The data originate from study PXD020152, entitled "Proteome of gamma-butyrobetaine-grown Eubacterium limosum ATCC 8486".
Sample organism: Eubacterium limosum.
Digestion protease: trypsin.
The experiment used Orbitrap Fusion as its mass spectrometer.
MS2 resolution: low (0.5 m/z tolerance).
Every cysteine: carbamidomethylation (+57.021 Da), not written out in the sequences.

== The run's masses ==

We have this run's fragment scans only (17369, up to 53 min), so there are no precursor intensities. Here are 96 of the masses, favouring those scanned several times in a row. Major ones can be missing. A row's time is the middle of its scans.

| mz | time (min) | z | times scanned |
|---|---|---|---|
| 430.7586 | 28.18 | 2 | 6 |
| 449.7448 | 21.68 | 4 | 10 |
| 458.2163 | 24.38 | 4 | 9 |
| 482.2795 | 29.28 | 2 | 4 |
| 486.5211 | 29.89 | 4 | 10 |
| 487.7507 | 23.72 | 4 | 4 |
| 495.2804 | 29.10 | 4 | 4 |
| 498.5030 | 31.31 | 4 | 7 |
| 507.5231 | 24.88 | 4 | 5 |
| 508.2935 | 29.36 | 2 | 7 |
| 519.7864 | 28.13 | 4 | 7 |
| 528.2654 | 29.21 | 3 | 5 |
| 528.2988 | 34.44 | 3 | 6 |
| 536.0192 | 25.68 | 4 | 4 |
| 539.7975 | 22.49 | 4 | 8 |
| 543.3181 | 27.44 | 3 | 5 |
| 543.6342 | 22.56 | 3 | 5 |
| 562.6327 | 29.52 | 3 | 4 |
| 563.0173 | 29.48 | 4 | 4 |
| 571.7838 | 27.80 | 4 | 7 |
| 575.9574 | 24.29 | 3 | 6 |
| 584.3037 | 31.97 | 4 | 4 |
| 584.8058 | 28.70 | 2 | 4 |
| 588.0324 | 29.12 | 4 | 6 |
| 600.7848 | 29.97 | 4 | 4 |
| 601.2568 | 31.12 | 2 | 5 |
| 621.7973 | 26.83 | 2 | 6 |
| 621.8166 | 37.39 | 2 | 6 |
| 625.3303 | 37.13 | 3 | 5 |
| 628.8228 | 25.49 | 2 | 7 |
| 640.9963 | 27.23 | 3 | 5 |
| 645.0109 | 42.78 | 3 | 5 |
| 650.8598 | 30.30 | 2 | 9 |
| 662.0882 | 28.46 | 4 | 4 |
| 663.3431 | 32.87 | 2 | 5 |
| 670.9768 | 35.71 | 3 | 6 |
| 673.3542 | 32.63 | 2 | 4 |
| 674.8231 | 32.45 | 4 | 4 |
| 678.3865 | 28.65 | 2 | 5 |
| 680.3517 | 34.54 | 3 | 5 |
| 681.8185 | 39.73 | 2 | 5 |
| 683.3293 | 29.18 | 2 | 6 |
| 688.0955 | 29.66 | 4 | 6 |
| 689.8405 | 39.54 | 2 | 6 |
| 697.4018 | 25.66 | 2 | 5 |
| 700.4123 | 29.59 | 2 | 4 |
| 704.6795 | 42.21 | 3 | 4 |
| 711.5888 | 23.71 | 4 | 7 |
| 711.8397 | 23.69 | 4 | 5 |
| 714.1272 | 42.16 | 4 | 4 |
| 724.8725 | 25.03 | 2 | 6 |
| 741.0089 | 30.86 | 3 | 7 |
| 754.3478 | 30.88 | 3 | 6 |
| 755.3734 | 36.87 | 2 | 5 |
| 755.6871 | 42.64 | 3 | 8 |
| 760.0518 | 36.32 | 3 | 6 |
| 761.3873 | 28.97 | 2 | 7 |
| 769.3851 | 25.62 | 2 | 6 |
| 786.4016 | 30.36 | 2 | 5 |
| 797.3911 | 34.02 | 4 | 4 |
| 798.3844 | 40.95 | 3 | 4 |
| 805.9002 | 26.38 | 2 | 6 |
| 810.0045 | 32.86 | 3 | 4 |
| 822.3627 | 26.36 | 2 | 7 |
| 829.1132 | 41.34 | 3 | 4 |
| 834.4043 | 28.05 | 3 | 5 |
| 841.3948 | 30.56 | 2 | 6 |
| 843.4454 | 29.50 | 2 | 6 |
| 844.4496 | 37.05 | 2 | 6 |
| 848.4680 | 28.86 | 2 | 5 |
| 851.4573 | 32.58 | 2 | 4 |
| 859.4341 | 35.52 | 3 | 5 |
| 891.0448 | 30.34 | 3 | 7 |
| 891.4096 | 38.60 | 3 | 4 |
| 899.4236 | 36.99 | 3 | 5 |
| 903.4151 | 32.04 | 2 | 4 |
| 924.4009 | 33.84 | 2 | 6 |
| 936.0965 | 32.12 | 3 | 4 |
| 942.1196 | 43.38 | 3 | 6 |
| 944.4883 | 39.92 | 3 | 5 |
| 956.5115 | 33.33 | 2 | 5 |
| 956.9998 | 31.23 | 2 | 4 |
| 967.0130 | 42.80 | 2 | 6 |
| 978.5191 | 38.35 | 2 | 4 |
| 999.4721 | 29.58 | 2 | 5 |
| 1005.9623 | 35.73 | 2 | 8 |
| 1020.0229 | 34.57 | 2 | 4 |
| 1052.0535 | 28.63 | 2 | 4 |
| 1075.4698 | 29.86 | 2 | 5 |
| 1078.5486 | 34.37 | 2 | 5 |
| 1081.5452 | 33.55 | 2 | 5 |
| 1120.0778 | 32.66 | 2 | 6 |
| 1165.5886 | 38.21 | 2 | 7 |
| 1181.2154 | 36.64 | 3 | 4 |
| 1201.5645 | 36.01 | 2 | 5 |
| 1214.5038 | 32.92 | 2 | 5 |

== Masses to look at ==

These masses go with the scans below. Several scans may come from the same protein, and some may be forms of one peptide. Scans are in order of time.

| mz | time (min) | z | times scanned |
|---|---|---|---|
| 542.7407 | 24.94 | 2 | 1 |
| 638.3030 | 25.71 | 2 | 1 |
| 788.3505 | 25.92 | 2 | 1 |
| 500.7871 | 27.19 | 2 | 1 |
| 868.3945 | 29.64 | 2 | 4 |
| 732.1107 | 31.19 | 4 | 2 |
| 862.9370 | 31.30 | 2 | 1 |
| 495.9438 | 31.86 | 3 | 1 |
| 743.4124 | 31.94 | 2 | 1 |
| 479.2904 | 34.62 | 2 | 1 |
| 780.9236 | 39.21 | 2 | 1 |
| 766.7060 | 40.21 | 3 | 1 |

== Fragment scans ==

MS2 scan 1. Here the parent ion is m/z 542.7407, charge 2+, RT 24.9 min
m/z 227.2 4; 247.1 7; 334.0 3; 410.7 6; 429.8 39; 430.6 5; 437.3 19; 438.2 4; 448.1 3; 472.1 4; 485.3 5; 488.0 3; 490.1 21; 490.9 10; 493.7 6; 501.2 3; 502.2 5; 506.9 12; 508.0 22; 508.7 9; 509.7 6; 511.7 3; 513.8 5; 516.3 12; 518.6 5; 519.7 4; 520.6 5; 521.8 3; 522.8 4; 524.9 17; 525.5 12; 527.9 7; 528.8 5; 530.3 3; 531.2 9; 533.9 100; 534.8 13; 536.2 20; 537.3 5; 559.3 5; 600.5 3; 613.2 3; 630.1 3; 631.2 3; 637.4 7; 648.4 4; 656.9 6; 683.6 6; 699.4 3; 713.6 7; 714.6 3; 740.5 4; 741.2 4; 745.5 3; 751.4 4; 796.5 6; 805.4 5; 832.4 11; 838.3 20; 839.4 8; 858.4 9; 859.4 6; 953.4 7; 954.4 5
Leading candidate: MDSNTVFDR
Posterior probability: 99%
Other contenders: -
Source protein: UPF0297 protein B2M23_07730 (B2M23_07730, A0A0U3E6S1)
Annotation:
m/z 227.2 4 [?]; 247.1 7 [b2]; 334.0 3 [b3]; 410.7 6 [?]; 429.8 39 [?]; 430.6 5 [?]; 437.3 19 [y3]; 438.2 4 [y3 13C]; 448.1 3 [b4]; 472.1 4 [?]; 485.3 5 [?]; 488.0 3 [?]; 490.1 21 [?]; 490.9 10 [?]; 493.7 6 [?]; 501.2 3 [?]; 502.2 5 [?]; 506.9 12 [?]; 508.0 22 [?]; 508.7 9 [?]; 509.7 6 [?]; 511.7 3 [?]; 513.8 5 [?]; 516.3 12 [?]; 518.6 5 [?]; 519.7 4 [?]; 520.6 5 [?]; 521.8 3 [?]; 522.8 4 [?]; 524.9 17 [?]; 525.5 12 [?]; 527.9 7 [?]; 528.8 5 [?]; 530.3 3 [?]; 531.2 9 [b5-18]; 533.9 100 [prec-18^2]; 534.8 13 [?]; 536.2 20 [y4]; 537.3 5 [y4 13C]; 559.3 5 [?]; 600.5 3 [?]; 613.2 3 [?]; 630.1 3 [?]; 631.2 3 [?]; 637.4 7 [y5]; 648.4 4 [b6]; 656.9 6 [?]; 683.6 6 [?]; 699.4 3 [?]; 713.6 7 [?]; 714.6 3 [?]; 740.5 4 [?]; 741.2 4 [?]; 745.5 3 [?]; 751.4 4 [y6]; 796.5 6 [?]; 805.4 5 [?]; 832.4 11 [?]; 838.3 20 [y7]; 839.4 8 [y7 13C]; 858.4 9 [?]; 859.4 6 [?]; 953.4 7 [y8]; 954.4 5 [?]

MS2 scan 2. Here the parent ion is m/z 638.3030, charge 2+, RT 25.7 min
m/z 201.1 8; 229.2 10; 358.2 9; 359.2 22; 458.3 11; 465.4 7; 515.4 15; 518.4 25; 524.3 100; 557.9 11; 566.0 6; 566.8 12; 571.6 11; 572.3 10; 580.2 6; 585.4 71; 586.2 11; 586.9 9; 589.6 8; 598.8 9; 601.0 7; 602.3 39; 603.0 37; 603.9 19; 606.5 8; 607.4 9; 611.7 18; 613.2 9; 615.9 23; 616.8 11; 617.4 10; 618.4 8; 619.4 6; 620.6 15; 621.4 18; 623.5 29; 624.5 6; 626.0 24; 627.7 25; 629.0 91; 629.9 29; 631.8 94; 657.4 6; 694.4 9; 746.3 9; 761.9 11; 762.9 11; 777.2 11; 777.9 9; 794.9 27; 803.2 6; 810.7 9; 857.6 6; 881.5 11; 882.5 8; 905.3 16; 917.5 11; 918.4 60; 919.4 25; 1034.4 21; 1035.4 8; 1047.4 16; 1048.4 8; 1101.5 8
Leading candidate: DIEN[+0.9840]GQCVLAR
Posterior probability: 99%
Other contenders: -
Source protein: Proline--tRNA ligase (proS, A0AAC9W351)
Annotation:
m/z 201.1 8 [a2]; 229.2 10 [b2]; 358.2 9 [b3]; 359.2 22 [y3]; 458.3 11 [y4]; 465.4 7 [?]; 515.4 15 [?]; 518.4 25 [?]; 524.3 100 [y9^2]; 557.9 11 [?]; 566.0 6 [?]; 566.8 12 [?]; 571.6 11 [?]; 572.3 10 [?]; 580.2 6 [?]; 585.4 71 [?]; 586.2 11 [?]; 586.9 9 [?]; 589.6 8 [?]; 598.8 9 [?]; 601.0 7 [?]; 602.3 39 [?]; 603.0 37 [?]; 603.9 19 [?]; 606.5 8 [?]; 607.4 9 [?]; 611.7 18 [?]; 613.2 9 [?]; 615.9 23 [?]; 616.8 11 [?]; 617.4 10 [?]; 618.4 8 [?]; 619.4 6 [?]; 620.6 15 [?]; 621.4 18 [?]; 623.5 29 [?]; 624.5 6 [?]; 626.0 24 [?]; 627.7 25 [?]; 629.0 91 [prec-18^2]; 629.9 29 [?]; 631.8 94 [?]; 657.4 6 [?]; 694.4 9 [?]; 746.3 9 [y6]; 761.9 11 [?]; 762.9 11 [?]; 777.2 11 [?]; 777.9 9 [?]; 794.9 27 [?]; 803.2 6 [y7]; 810.7 9 [?]; 857.6 6 [?]; 881.5 11 [?]; 882.5 8 [?]; 905.3 16 [?]; 917.5 11 [b8]; 918.4 60 [y8]; 919.4 25 [y8 13C]; 1034.4 21 [?]; 1035.4 8 [?]; 1047.4 16 [y9]; 1048.4 8 [y9 13C]; 1101.5 8 [b10]

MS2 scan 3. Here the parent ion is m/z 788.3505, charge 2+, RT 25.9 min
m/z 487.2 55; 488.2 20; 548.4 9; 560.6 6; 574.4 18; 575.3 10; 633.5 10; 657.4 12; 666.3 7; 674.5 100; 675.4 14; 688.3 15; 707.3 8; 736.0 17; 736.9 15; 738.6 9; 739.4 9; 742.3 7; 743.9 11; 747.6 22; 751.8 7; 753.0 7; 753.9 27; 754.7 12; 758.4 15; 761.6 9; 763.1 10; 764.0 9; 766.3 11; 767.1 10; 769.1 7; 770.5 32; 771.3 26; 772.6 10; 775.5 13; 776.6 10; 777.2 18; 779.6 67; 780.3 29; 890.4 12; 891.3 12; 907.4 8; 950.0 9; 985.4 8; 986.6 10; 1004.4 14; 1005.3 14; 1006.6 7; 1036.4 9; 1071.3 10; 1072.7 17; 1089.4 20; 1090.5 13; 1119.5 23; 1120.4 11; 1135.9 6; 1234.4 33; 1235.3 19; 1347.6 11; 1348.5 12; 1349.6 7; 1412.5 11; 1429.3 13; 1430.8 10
Leading candidate: VELDDNDSNSPGWK
Posterior probability: 99%
Other contenders: -
Source protein: Proline--tRNA ligase (proS, A0AAC9W351)
Annotation:
m/z 487.2 55 [y4]; 488.2 20 [y4 13C]; 548.4 9 [?]; 560.6 6 [y10^2]; 574.4 18 [y5]; 575.3 10 [?]; 633.5 10 [?]; 657.4 12 [?]; 666.3 7 [?]; 674.5 100 [y12^2]; 675.4 14 [?]; 688.3 15 [y6]; 707.3 8 [?]; 736.0 17 [?]; 736.9 15 [?]; 738.6 9 [?]; 739.4 9 [?]; 742.3 7 [?]; 743.9 11 [?]; 747.6 22 [?]; 751.8 7 [?]; 753.0 7 [?]; 753.9 27 [?]; 754.7 12 [?]; 758.4 15 [?]; 761.6 9 [?]; 763.1 10 [?]; 764.0 9 [?]; 766.3 11 [?]; 767.1 10 [?]; 769.1 7 [?]; 770.5 32 [?]; 771.3 26 [?]; 772.6 10 [?]; 775.5 13 [y7]; 776.6 10 [?]; 777.2 18 [?]; 779.6 67 [prec-18^2]; 780.3 29 [?]; 890.4 12 [y8]; 891.3 12 [?]; 907.4 8 [?]; 950.0 9 [?]; 985.4 8 [b9-17]; 986.6 10 [?]; 1004.4 14 [y9]; 1005.3 14 [?]; 1006.6 7 [?]; 1036.4 9 [?]; 1071.3 10 [b10-18]; 1072.7 17 [?]; 1089.4 20 [b10]; 1090.5 13 [b10 13C]; 1119.5 23 [y10]; 1120.4 11 [y10 13C]; 1135.9 6 [?]; 1234.4 33 [y11]; 1235.3 19 [y11 13C]; 1347.6 11 [y12]; 1348.5 12 [?]; 1349.6 7 [?]; 1412.5 11 [b13-17]; 1429.3 13 [?]; 1430.8 10 [?]

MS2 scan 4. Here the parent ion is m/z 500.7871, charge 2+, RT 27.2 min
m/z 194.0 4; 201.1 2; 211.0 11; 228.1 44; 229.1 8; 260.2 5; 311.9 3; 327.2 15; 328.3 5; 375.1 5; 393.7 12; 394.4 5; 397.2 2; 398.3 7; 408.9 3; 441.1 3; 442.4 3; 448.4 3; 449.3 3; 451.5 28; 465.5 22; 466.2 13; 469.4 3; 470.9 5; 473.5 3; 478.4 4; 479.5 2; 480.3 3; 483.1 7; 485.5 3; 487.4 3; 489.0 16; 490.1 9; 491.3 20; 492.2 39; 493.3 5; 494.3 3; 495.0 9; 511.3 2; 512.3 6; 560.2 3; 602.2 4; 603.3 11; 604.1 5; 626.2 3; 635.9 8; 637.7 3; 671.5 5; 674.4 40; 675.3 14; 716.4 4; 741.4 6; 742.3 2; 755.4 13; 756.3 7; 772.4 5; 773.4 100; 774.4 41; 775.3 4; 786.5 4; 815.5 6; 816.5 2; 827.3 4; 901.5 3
Leading candidate: VQVALDDIK
Posterior probability: 99%
Other contenders: -
Source protein: Proline--tRNA ligase (proS, A0AAC9W351)
Annotation:
m/z 194.0 4 [?]; 201.1 2 [?]; 211.0 11 [b2-17]; 228.1 44 [b2]; 229.1 8 [?]; 260.2 5 [y2]; 311.9 3 [?]; 327.2 15 [b3]; 328.3 5 [?]; 375.1 5 [y3]; 393.7 12 [?]; 394.4 5 [?]; 397.2 2 [?]; 398.3 7 [b4]; 408.9 3 [?]; 441.1 3 [?]; 442.4 3 [?]; 448.4 3 [?]; 449.3 3 [?]; 451.5 28 [y8^2]; 465.5 22 [?]; 466.2 13 [?]; 469.4 3 [?]; 470.9 5 [?]; 473.5 3 [?]; 478.4 4 [?]; 479.5 2 [?]; 480.3 3 [?]; 483.1 7 [?]; 485.5 3 [?]; 487.4 3 [?]; 489.0 16 [?]; 490.1 9 [?]; 491.3 20 [?]; 492.2 39 [prec-18^2]; 493.3 5 [?]; 494.3 3 [?]; 495.0 9 [?]; 511.3 2 [b5]; 512.3 6 [?]; 560.2 3 [?]; 602.2 4 [?]; 603.3 11 [y5]; 604.1 5 [y5 13C]; 626.2 3 [b6]; 635.9 8 [?]; 637.7 3 [?]; 671.5 5 [?]; 674.4 40 [y6]; 675.3 14 [y6 13C]; 716.4 4 [?]; 741.4 6 [b7]; 742.3 2 [b7 13C]; 755.4 13 [y7-18]; 756.3 7 [?]; 772.4 5 [?]; 773.4 100 [y7]; 774.4 41 [y7 13C]; 775.3 4 [?]; 786.5 4 [?]; 815.5 6 [?]; 816.5 2 [?]; 827.3 4 [?]; 901.5 3 [y8]

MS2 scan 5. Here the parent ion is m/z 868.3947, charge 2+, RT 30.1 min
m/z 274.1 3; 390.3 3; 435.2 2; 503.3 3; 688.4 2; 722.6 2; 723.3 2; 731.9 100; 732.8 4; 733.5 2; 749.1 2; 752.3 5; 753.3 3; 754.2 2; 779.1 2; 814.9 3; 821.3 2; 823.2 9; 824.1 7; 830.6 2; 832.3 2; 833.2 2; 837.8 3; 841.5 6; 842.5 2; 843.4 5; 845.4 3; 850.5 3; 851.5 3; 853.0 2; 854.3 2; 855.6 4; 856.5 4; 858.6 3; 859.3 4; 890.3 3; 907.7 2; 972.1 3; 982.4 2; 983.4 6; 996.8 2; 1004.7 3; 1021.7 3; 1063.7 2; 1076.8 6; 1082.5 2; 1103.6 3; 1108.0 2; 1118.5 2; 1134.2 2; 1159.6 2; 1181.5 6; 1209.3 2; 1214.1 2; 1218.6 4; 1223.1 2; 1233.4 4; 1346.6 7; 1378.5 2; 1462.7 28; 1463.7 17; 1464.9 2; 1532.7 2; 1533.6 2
Leading candidate: CIPFDDEQEVIGEGK
Posterior probability: 99%
Other contenders: -
Source protein: Proline--tRNA ligase (proS, A0AAC9W351)
Annotation:
m/z 274.1 3 [b2]; 390.3 3 [y4]; 435.2 2 [?]; 503.3 3 [y5]; 688.4 2 [?]; 722.6 2 [?]; 723.3 2 [?]; 731.9 100 [y13^2]; 732.8 4 [?]; 733.5 2 [?]; 749.1 2 [?]; 752.3 5 [?]; 753.3 3 [?]; 754.2 2 [?]; 779.1 2 [?]; 814.9 3 [?]; 821.3 2 [?]; 823.2 9 [?]; 824.1 7 [?]; 830.6 2 [?]; 832.3 2 [?]; 833.2 2 [?]; 837.8 3 [?]; 841.5 6 [y8-18]; 842.5 2 [?]; 843.4 5 [?]; 845.4 3 [?]; 850.5 3 [?]; 851.5 3 [?]; 853.0 2 [?]; 854.3 2 [?]; 855.6 4 [?]; 856.5 4 [?]; 858.6 3 [?]; 859.3 4 [?]; 890.3 3 [?]; 907.7 2 [?]; 972.1 3 [?]; 982.4 2 [?]; 983.4 6 [?]; 996.8 2 [?]; 1004.7 3 [?]; 1021.7 3 [?]; 1063.7 2 [?]; 1076.8 6 [?]; 1082.5 2 [?]; 1103.6 3 [y10]; 1108.0 2 [?]; 1118.5 2 [?]; 1134.2 2 [?]; 1159.6 2 [?]; 1181.5 6 [?]; 1209.3 2 [?]; 1214.1 2 [?]; 1218.6 4 [y11]; 1223.1 2 [?]; 1233.4 4 [b10]; 1346.6 7 [b11]; 1378.5 2 [?]; 1462.7 28 [y13]; 1463.7 17 [y13 13C]; 1464.9 2 [?]; 1532.7 2 [b13]; 1533.6 2 [b13 13C]

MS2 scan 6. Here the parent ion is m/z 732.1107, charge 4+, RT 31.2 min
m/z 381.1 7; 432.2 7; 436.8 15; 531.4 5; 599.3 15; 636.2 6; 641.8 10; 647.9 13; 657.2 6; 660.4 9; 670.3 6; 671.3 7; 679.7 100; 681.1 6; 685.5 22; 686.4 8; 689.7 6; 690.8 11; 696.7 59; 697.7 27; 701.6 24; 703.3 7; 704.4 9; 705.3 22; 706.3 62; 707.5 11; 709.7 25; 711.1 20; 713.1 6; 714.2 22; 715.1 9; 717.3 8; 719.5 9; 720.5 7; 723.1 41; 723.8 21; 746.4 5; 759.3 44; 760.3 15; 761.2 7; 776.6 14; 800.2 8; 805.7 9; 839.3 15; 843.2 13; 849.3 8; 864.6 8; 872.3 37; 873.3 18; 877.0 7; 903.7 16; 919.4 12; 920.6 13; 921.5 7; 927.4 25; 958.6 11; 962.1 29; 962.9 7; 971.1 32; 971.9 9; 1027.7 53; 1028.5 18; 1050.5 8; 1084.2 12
Leading candidate: GGDKELAEPLCVRPTSETIICSMYAK
Posterior probability: 99%
Other contenders: -
Source protein: Proline--tRNA ligase (proS, A0AAC9W351)
Annotation:
m/z 381.1 7 [y3]; 432.2 7 [?]; 436.8 15 [y7^2]; 531.4 5 [?]; 599.3 15 [y5]; 636.2 6 [?]; 641.8 10 [?]; 647.9 13 [b18^3]; 657.2 6 [?]; 660.4 9 [?]; 670.3 6 [?]; 671.3 7 [b7]; 679.7 100 [?]; 681.1 6 [?]; 685.5 22 [b19^3]; 686.4 8 [?]; 689.7 6 [?]; 690.8 11 [?]; 696.7 59 [?]; 697.7 27 [?]; 701.6 24 [?]; 703.3 7 [?]; 704.4 9 [b13-18^2]; 705.3 22 [?]; 706.3 62 [?]; 707.5 11 [?]; 709.7 25 [?]; 711.1 20 [?]; 713.1 6 [?]; 714.2 22 [?]; 715.1 9 [?]; 717.3 8 [?]; 719.5 9 [?]; 720.5 7 [?]; 723.1 41 [b20^3]; 723.8 21 [?]; 746.4 5 [?]; 759.3 44 [y6]; 760.3 15 [y6 13C]; 761.2 7 [?]; 776.6 14 [?]; 800.2 8 [b8]; 805.7 9 [b22^3]; 839.3 15 [?]; 843.2 13 [?]; 849.3 8 [b23^3]; 864.6 8 [?]; 872.3 37 [y7]; 873.3 18 [y7 13C]; 877.0 7 [?]; 903.7 16 [b24^3]; 919.4 12 [?]; 920.6 13 [b17^2]; 921.5 7 [?]; 927.4 25 [b25^3]; 958.6 11 [y16^2]; 962.1 29 [b18-18^2]; 962.9 7 [?]; 971.1 32 [b18^2]; 971.9 9 [?]; 1027.7 53 [b19^2]; 1028.5 18 [?]; 1050.5 8 [?]; 1084.2 12 [b20^2]

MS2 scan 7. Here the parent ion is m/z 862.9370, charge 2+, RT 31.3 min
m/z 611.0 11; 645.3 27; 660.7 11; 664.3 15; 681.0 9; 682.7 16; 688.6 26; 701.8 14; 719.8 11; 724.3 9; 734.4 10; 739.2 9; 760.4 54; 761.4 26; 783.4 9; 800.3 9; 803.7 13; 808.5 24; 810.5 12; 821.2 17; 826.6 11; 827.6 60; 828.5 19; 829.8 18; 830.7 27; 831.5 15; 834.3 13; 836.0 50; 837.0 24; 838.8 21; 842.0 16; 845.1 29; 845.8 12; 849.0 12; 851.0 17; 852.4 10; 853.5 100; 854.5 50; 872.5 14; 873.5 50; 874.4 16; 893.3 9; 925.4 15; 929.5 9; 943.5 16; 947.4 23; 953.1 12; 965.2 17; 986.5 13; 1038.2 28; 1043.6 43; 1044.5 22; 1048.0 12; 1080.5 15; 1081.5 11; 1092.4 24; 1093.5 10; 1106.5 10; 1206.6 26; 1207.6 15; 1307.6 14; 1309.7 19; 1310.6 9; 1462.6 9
Leading candidate: GTVCTYGLIDTQGLAR
Posterior probability: 99%
Other contenders: -
Source protein: (4Fe-4S)-binding protein (B2M23_04635, A0AAC9QSI0)
Annotation:
m/z 611.0 11 [?]; 645.3 27 [y6]; 660.7 11 [?]; 664.3 15 [b6-18]; 681.0 9 [?]; 682.7 16 [?]; 688.6 26 [?]; 701.8 14 [?]; 719.8 11 [?]; 724.3 9 [?]; 734.4 10 [y13^2]; 739.2 9 [b7]; 760.4 54 [y7]; 761.4 26 [y7 13C]; 783.4 9 [?]; 800.3 9 [?]; 803.7 13 [?]; 808.5 24 [?]; 810.5 12 [?]; 821.2 17 [?]; 826.6 11 [?]; 827.6 60 [?]; 828.5 19 [?]; 829.8 18 [?]; 830.7 27 [?]; 831.5 15 [?]; 834.3 13 [b8-18]; 836.0 50 [?]; 837.0 24 [?]; 838.8 21 [?]; 842.0 16 [?]; 845.1 29 [?]; 845.8 12 [?]; 849.0 12 [?]; 851.0 17 [?]; 852.4 10 [b8]; 853.5 100 [prec-18^2]; 854.5 50 [?]; 872.5 14 [?]; 873.5 50 [y8]; 874.4 16 [y8 13C]; 893.3 9 [?]; 925.4 15 [?]; 929.5 9 [?]; 943.5 16 [?]; 947.4 23 [b9-18]; 953.1 12 [?]; 965.2 17 [?]; 986.5 13 [y9]; 1038.2 28 [?]; 1043.6 43 [y10]; 1044.5 22 [y10 13C]; 1048.0 12 [?]; 1080.5 15 [b10]; 1081.5 11 [b10 13C]; 1092.4 24 [?]; 1093.5 10 [?]; 1106.5 10 [?]; 1206.6 26 [y11]; 1207.6 15 [y11 13C]; 1307.6 14 [y12]; 1309.7 19 [b12]; 1310.6 9 [b12 13C]; 1462.6 9 [?]

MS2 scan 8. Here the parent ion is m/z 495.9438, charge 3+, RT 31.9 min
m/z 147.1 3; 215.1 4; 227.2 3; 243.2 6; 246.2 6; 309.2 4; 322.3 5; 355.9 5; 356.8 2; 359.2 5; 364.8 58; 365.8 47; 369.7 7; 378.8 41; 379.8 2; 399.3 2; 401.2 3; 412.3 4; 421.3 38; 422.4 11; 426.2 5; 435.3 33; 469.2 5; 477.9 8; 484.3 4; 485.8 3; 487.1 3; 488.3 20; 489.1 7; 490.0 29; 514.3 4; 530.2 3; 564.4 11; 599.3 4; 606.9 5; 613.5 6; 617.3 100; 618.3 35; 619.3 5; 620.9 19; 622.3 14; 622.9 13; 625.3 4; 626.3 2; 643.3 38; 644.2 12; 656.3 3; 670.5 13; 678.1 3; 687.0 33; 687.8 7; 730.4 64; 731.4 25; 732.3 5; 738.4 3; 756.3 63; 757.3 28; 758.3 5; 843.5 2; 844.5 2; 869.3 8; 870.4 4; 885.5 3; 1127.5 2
Leading candidate: IERDELLEELVK
Posterior probability: 99%
Other contenders: -
Source protein: UPF0297 protein B2M23_07730 (B2M23_07730, A0A0U3E6S1)
Annotation:
m/z 147.1 3 [y1]; 215.1 4 [a2]; 227.2 3 [?]; 243.2 6 [b2]; 246.2 6 [y2]; 309.2 4 [y5^2]; 322.3 5 [?]; 355.9 5 [?]; 356.8 2 [?]; 359.2 5 [y3]; 364.8 58 [?]; 365.8 47 [?]; 369.7 7 [b6-18^2]; 378.8 41 [b6^2]; 379.8 2 [?]; 399.3 2 [b3]; 401.2 3 [?]; 412.3 4 [?]; 421.3 38 [?]; 422.4 11 [?]; 426.2 5 [b7-18^2]; 435.3 33 [b7^2]; 469.2 5 [?]; 477.9 8 [?]; 484.3 4 [?]; 485.8 3 [?]; 487.1 3 [?]; 488.3 20 [y4]; 489.1 7 [y4 13C]; 490.0 29 [prec-18^3]; 514.3 4 [b4]; 530.2 3 [?]; 564.4 11 [b9^2]; 599.3 4 [y5-18]; 606.9 5 [?]; 613.5 6 [?]; 617.3 100 [y5]; 618.3 35 [y5 13C]; 619.3 5 [?]; 620.9 19 [b10^2]; 622.3 14 [y10^2]; 622.9 13 [?]; 625.3 4 [b5-18]; 626.3 2 [?]; 643.3 38 [b5]; 644.2 12 [b5 13C]; 656.3 3 [?]; 670.5 13 [b11^2]; 678.1 3 [?]; 687.0 33 [y11^2]; 687.8 7 [?]; 730.4 64 [y6]; 731.4 25 [y6 13C]; 732.3 5 [?]; 738.4 3 [?]; 756.3 63 [b6]; 757.3 28 [b6 13C]; 758.3 5 [?]; 843.5 2 [y7]; 844.5 2 [?]; 869.3 8 [?]; 870.4 4 [?]; 885.5 3 [?]; 1127.5 2 [b9]

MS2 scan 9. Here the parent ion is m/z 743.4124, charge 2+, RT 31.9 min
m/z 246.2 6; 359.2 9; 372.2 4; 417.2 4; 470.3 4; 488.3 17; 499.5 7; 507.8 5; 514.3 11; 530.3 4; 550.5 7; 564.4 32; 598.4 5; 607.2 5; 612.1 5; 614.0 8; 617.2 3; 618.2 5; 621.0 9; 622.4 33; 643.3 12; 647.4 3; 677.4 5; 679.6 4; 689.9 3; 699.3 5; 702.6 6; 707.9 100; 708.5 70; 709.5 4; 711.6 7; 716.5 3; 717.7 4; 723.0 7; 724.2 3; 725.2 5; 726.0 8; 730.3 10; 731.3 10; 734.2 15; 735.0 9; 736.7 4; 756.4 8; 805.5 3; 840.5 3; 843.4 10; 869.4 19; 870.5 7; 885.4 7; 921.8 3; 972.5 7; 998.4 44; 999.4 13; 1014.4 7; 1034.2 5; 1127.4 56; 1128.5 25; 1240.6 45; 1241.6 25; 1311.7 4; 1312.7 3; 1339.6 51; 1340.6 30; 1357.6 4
Same neutral mass as scan 8, at another charge and at about the same time. The peaks in common include scan 8's b10^2, y2, y3, y4, y5, y6, y7 and y10^2.
Leading candidate: IERDELLEELVK
Posterior probability: 99%
Other contenders: -
Source protein: UPF0297 protein B2M23_07730 (B2M23_07730, A0A0U3E6S1)
Annotation:
m/z 246.2 6 [y2]; 359.2 9 [y3]; 372.2 4 [?]; 417.2 4 [?]; 470.3 4 [y4-18]; 488.3 17 [y4]; 499.5 7 [?]; 507.8 5 [?]; 514.3 11 [b4]; 530.3 4 [?]; 550.5 7 [?]; 564.4 32 [b9^2]; 598.4 5 [?]; 607.2 5 [?]; 612.1 5 [?]; 614.0 8 [?]; 617.2 3 [y5]; 618.2 5 [?]; 621.0 9 [b10^2]; 622.4 33 [y10^2]; 643.3 12 [b5]; 647.4 3 [?]; 677.4 5 [?]; 679.6 4 [?]; 689.9 3 [?]; 699.3 5 [?]; 702.6 6 [?]; 707.9 100 [?]; 708.5 70 [?]; 709.5 4 [?]; 711.6 7 [?]; 716.5 3 [?]; 717.7 4 [?]; 723.0 7 [?]; 724.2 3 [?]; 725.2 5 [?]; 726.0 8 [?]; 730.3 10 [y6]; 731.3 10 [?]; 734.2 15 [prec-18^2]; 735.0 9 [?]; 736.7 4 [?]; 756.4 8 [b6]; 805.5 3 [?]; 840.5 3 [?]; 843.4 10 [y7]; 869.4 19 [b7]; 870.5 7 [b7 13C]; 885.4 7 [?]; 921.8 3 [?]; 972.5 7 [y8]; 998.4 44 [b8]; 999.4 13 [b8 13C]; 1014.4 7 [?]; 1034.2 5 [?]; 1127.4 56 [b9]; 1128.5 25 [b9 13C]; 1240.6 45 [b10]; 1241.6 25 [b10 13C]; 1311.7 4 [a11]; 1312.7 3 [?]; 1339.6 51 [b11]; 1340.6 30 [b11 13C]; 1357.6 4 [?]

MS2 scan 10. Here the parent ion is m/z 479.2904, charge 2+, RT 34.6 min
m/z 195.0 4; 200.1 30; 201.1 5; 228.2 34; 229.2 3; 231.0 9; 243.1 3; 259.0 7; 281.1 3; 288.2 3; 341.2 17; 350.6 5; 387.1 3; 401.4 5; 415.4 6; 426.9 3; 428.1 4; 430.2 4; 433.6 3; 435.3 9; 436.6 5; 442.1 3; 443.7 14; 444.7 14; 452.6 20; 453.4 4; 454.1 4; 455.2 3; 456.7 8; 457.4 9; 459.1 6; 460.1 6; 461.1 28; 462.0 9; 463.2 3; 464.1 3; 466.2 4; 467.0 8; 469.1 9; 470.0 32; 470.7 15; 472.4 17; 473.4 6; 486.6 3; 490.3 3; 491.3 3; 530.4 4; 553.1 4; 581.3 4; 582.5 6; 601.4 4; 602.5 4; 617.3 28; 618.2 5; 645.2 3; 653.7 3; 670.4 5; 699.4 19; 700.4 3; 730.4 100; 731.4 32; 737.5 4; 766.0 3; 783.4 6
Leading candidate: AVGIDITLR
Posterior probability: 90%
Other contenders: -
Source protein: Protein-S-isoprenylcysteine O-methyltransferase Ste14 (B2M23_20345, A0AAC9QXV0)
Annotation:
m/z 195.0 4 [?]; 200.1 30 [a3]; 201.1 5 [?]; 228.2 34 [b3]; 229.2 3 [?]; 231.0 9 [?]; 243.1 3 [?]; 259.0 7 [?]; 281.1 3 [?]; 288.2 3 [y2]; 341.2 17 [b4]; 350.6 5 [?]; 387.1 3 [?]; 401.4 5 [?]; 415.4 6 [?]; 426.9 3 [?]; 428.1 4 [?]; 430.2 4 [?]; 433.6 3 [?]; 435.3 9 [?]; 436.6 5 [?]; 442.1 3 [?]; 443.7 14 [y8^2]; 444.7 14 [?]; 452.6 20 [?]; 453.4 4 [?]; 454.1 4 [?]; 455.2 3 [?]; 456.7 8 [?]; 457.4 9 [?]; 459.1 6 [?]; 460.1 6 [?]; 461.1 28 [?]; 462.0 9 [?]; 463.2 3 [?]; 464.1 3 [?]; 466.2 4 [?]; 467.0 8 [?]; 469.1 9 [?]; 470.0 32 [prec-18^2]; 470.7 15 [?]; 472.4 17 [?]; 473.4 6 [?]; 486.6 3 [?]; 490.3 3 [?]; 491.3 3 [?]; 530.4 4 [?]; 553.1 4 [?]; 581.3 4 [?]; 582.5 6 [?]; 601.4 4 [?]; 602.5 4 [?]; 617.3 28 [y5]; 618.2 5 [y5 13C]; 645.2 3 [?]; 653.7 3 [?]; 670.4 5 [b7]; 699.4 19 [?]; 700.4 3 [?]; 730.4 100 [y6]; 731.4 32 [y6 13C]; 737.5 4 [?]; 766.0 3 [?]; 783.4 6 [b8]

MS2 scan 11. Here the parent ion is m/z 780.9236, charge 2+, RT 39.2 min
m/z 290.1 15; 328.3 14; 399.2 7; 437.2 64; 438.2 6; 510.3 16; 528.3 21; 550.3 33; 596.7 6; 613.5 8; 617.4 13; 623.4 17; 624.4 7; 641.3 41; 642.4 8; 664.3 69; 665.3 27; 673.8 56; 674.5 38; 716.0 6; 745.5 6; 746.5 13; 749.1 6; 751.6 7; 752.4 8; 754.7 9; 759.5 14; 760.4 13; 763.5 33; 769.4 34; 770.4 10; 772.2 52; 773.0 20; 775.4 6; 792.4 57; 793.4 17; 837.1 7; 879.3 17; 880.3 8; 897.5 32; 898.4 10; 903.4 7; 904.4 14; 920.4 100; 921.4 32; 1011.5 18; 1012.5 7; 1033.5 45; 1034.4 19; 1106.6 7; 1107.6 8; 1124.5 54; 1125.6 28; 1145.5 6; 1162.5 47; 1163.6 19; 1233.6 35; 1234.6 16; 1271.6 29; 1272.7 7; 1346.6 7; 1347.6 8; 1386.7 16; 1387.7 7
Leading candidate: TLLAEIQQNLFDR
Posterior probability: 99%
Other contenders: -
Source protein: Proline--tRNA ligase (proS, A0AAC9W351)
Annotation:
m/z 290.1 15 [y2]; 328.3 14 [b3]; 399.2 7 [b4]; 437.2 64 [y3]; 438.2 6 [y3 13C]; 510.3 16 [b5-18]; 528.3 21 [b5]; 550.3 33 [y4]; 596.7 6 [?]; 613.5 8 [?]; 617.4 13 [y10^2]; 623.4 17 [b6-18]; 624.4 7 [b6-18 13C]; 641.3 41 [b6]; 642.4 8 [b6 13C]; 664.3 69 [y5]; 665.3 27 [y5 13C]; 673.8 56 [y11^2]; 674.5 38 [?]; 716.0 6 [?]; 745.5 6 [?]; 746.5 13 [?]; 749.1 6 [?]; 751.6 7 [?]; 752.4 8 [b7-17]; 754.7 9 [?]; 759.5 14 [?]; 760.4 13 [?]; 763.5 33 [?]; 769.4 34 [b7]; 770.4 10 [b7 13C]; 772.2 52 [prec-18^2]; 773.0 20 [?]; 775.4 6 [y6-17]; 792.4 57 [y6]; 793.4 17 [y6 13C]; 837.1 7 [?]; 879.3 17 [?]; 880.3 8 [?]; 897.5 32 [b8]; 898.4 10 [b8 13C]; 903.4 7 [y7-17]; 904.4 14 [?]; 920.4 100 [y7]; 921.4 32 [y7 13C]; 1011.5 18 [b9]; 1012.5 7 [b9 13C]; 1033.5 45 [y8]; 1034.4 19 [y8 13C]; 1106.6 7 [b10-18]; 1107.6 8 [b10-17]; 1124.5 54 [b10]; 1125.6 28 [b10 13C]; 1145.5 6 [y9-17]; 1162.5 47 [y9]; 1163.6 19 [y9 13C]; 1233.6 35 [y10]; 1234.6 16 [y10 13C]; 1271.6 29 [b11]; 1272.7 7 [b11 13C]; 1346.6 7 [y11]; 1347.6 8 [?]; 1386.7 16 [b12]; 1387.7 7 [b12 13C]

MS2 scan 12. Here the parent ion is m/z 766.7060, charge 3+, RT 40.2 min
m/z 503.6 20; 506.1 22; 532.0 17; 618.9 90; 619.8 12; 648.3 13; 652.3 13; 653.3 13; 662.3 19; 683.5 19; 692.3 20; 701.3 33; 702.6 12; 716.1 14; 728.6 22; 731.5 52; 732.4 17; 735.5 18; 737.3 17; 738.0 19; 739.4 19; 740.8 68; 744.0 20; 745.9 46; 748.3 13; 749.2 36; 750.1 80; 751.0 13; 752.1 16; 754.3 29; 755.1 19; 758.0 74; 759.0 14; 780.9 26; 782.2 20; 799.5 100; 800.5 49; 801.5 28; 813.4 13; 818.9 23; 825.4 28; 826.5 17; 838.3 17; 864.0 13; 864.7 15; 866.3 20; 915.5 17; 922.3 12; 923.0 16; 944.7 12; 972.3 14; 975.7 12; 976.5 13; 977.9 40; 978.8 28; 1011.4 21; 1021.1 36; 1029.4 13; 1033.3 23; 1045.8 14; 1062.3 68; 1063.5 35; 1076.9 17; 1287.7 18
Leading candidate: EITPMEVDFPQWYTDVISK
Posterior probability: 99%
Other contenders: -
Source protein: Proline--tRNA ligase (proS, A0AAC9W351)
Annotation:
m/z 503.6 20 [?]; 506.1 22 [?]; 532.0 17 [b9^2]; 618.9 90 [y10^2]; 619.8 12 [?]; 648.3 13 [?]; 652.3 13 [?]; 653.3 13 [?]; 662.3 19 [y6]; 683.5 19 [?]; 692.3 20 [y11^2]; 701.3 33 [b6]; 702.6 12 [?]; 716.1 14 [?]; 728.6 22 [?]; 731.5 52 [?]; 732.4 17 [?]; 735.5 18 [?]; 737.3 17 [b12^2]; 738.0 19 [?]; 739.4 19 [?]; 740.8 68 [?]; 744.0 20 [?]; 745.9 46 [?]; 748.3 13 [?]; 749.2 36 [?]; 750.1 80 [y12^2]; 751.0 13 [?]; 752.1 16 [?]; 754.3 29 [?]; 755.1 19 [?]; 758.0 74 [?]; 759.0 14 [?]; 780.9 26 [?]; 782.2 20 [?]; 799.5 100 [y13^2]; 800.5 49 [?]; 801.5 28 [?]; 813.4 13 [?]; 818.9 23 [b13^2]; 825.4 28 [y7]; 826.5 17 [y7 13C]; 838.3 17 [?]; 864.0 13 [y14^2]; 864.7 15 [?]; 866.3 20 [?]; 915.5 17 [b8]; 922.3 12 [?]; 923.0 16 [?]; 944.7 12 [?]; 972.3 14 [?]; 975.7 12 [?]; 976.5 13 [b16^2]; 977.9 40 [y16^2]; 978.8 28 [?]; 1011.4 21 [y8]; 1021.1 36 [?]; 1029.4 13 [?]; 1033.3 23 [b17^2]; 1045.8 14 [?]; 1062.3 68 [b9]; 1063.5 35 [b9 13C]; 1076.9 17 [?]; 1287.7 18 [b11]

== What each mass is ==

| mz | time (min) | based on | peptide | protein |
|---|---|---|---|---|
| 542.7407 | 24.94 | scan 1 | MDSNTVFDR | UPF0297 protein B2M23_07730 (A0A0U3E6S1) |
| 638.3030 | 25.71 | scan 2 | DIEN[+0.9840]GQCVLAR | proS |
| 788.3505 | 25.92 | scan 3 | VELDDNDSNSPGWK | proS |
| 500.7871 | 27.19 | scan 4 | VQVALDDIK | proS |
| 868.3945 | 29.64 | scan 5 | CIPFDDEQEVIGEGK | proS |
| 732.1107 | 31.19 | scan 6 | GGDKELAEPLCVRPTSETIICSMYAK | proS |
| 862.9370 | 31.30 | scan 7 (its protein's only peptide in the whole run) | GTVCTYGLIDTQGLAR | (4Fe-4S)-binding protein (A0AAC9QSI0) (rests on one peptide) |
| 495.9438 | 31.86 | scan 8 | IERDELLEELVK | UPF0297 protein B2M23_07730 (A0A0U3E6S1) |
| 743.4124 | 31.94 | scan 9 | IERDELLEELVK | UPF0297 protein B2M23_07730 (A0A0U3E6S1) |
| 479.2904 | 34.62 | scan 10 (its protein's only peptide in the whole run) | AVGIDITLR | Protein-S-isoprenylcysteine O-methyltransferase Ste14 (A0AAC9QXV0) (rests on one peptide) |
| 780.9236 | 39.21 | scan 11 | TLLAEIQQNLFDR | proS |
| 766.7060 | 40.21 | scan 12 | EITPMEVDFPQWYTDVISK | proS |

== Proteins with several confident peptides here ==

- Scans 1, 8 and 9: 2 peptides of UPF0297 protein B2M23_07730 (B2M23_07730, A0A0U3E6S1). These scans cover residues 1-9 and 71-82 of its 90 residues.
- Scans 2, 3, 4, 5, 6, 11 and 12: 7 peptides of Proline--tRNA ligase (proS, A0AAC9W351). These scans cover residues 11-29, 102-127, 324-337, 356-366, 373-381, 386-398 and 451-465 of its 483 residues.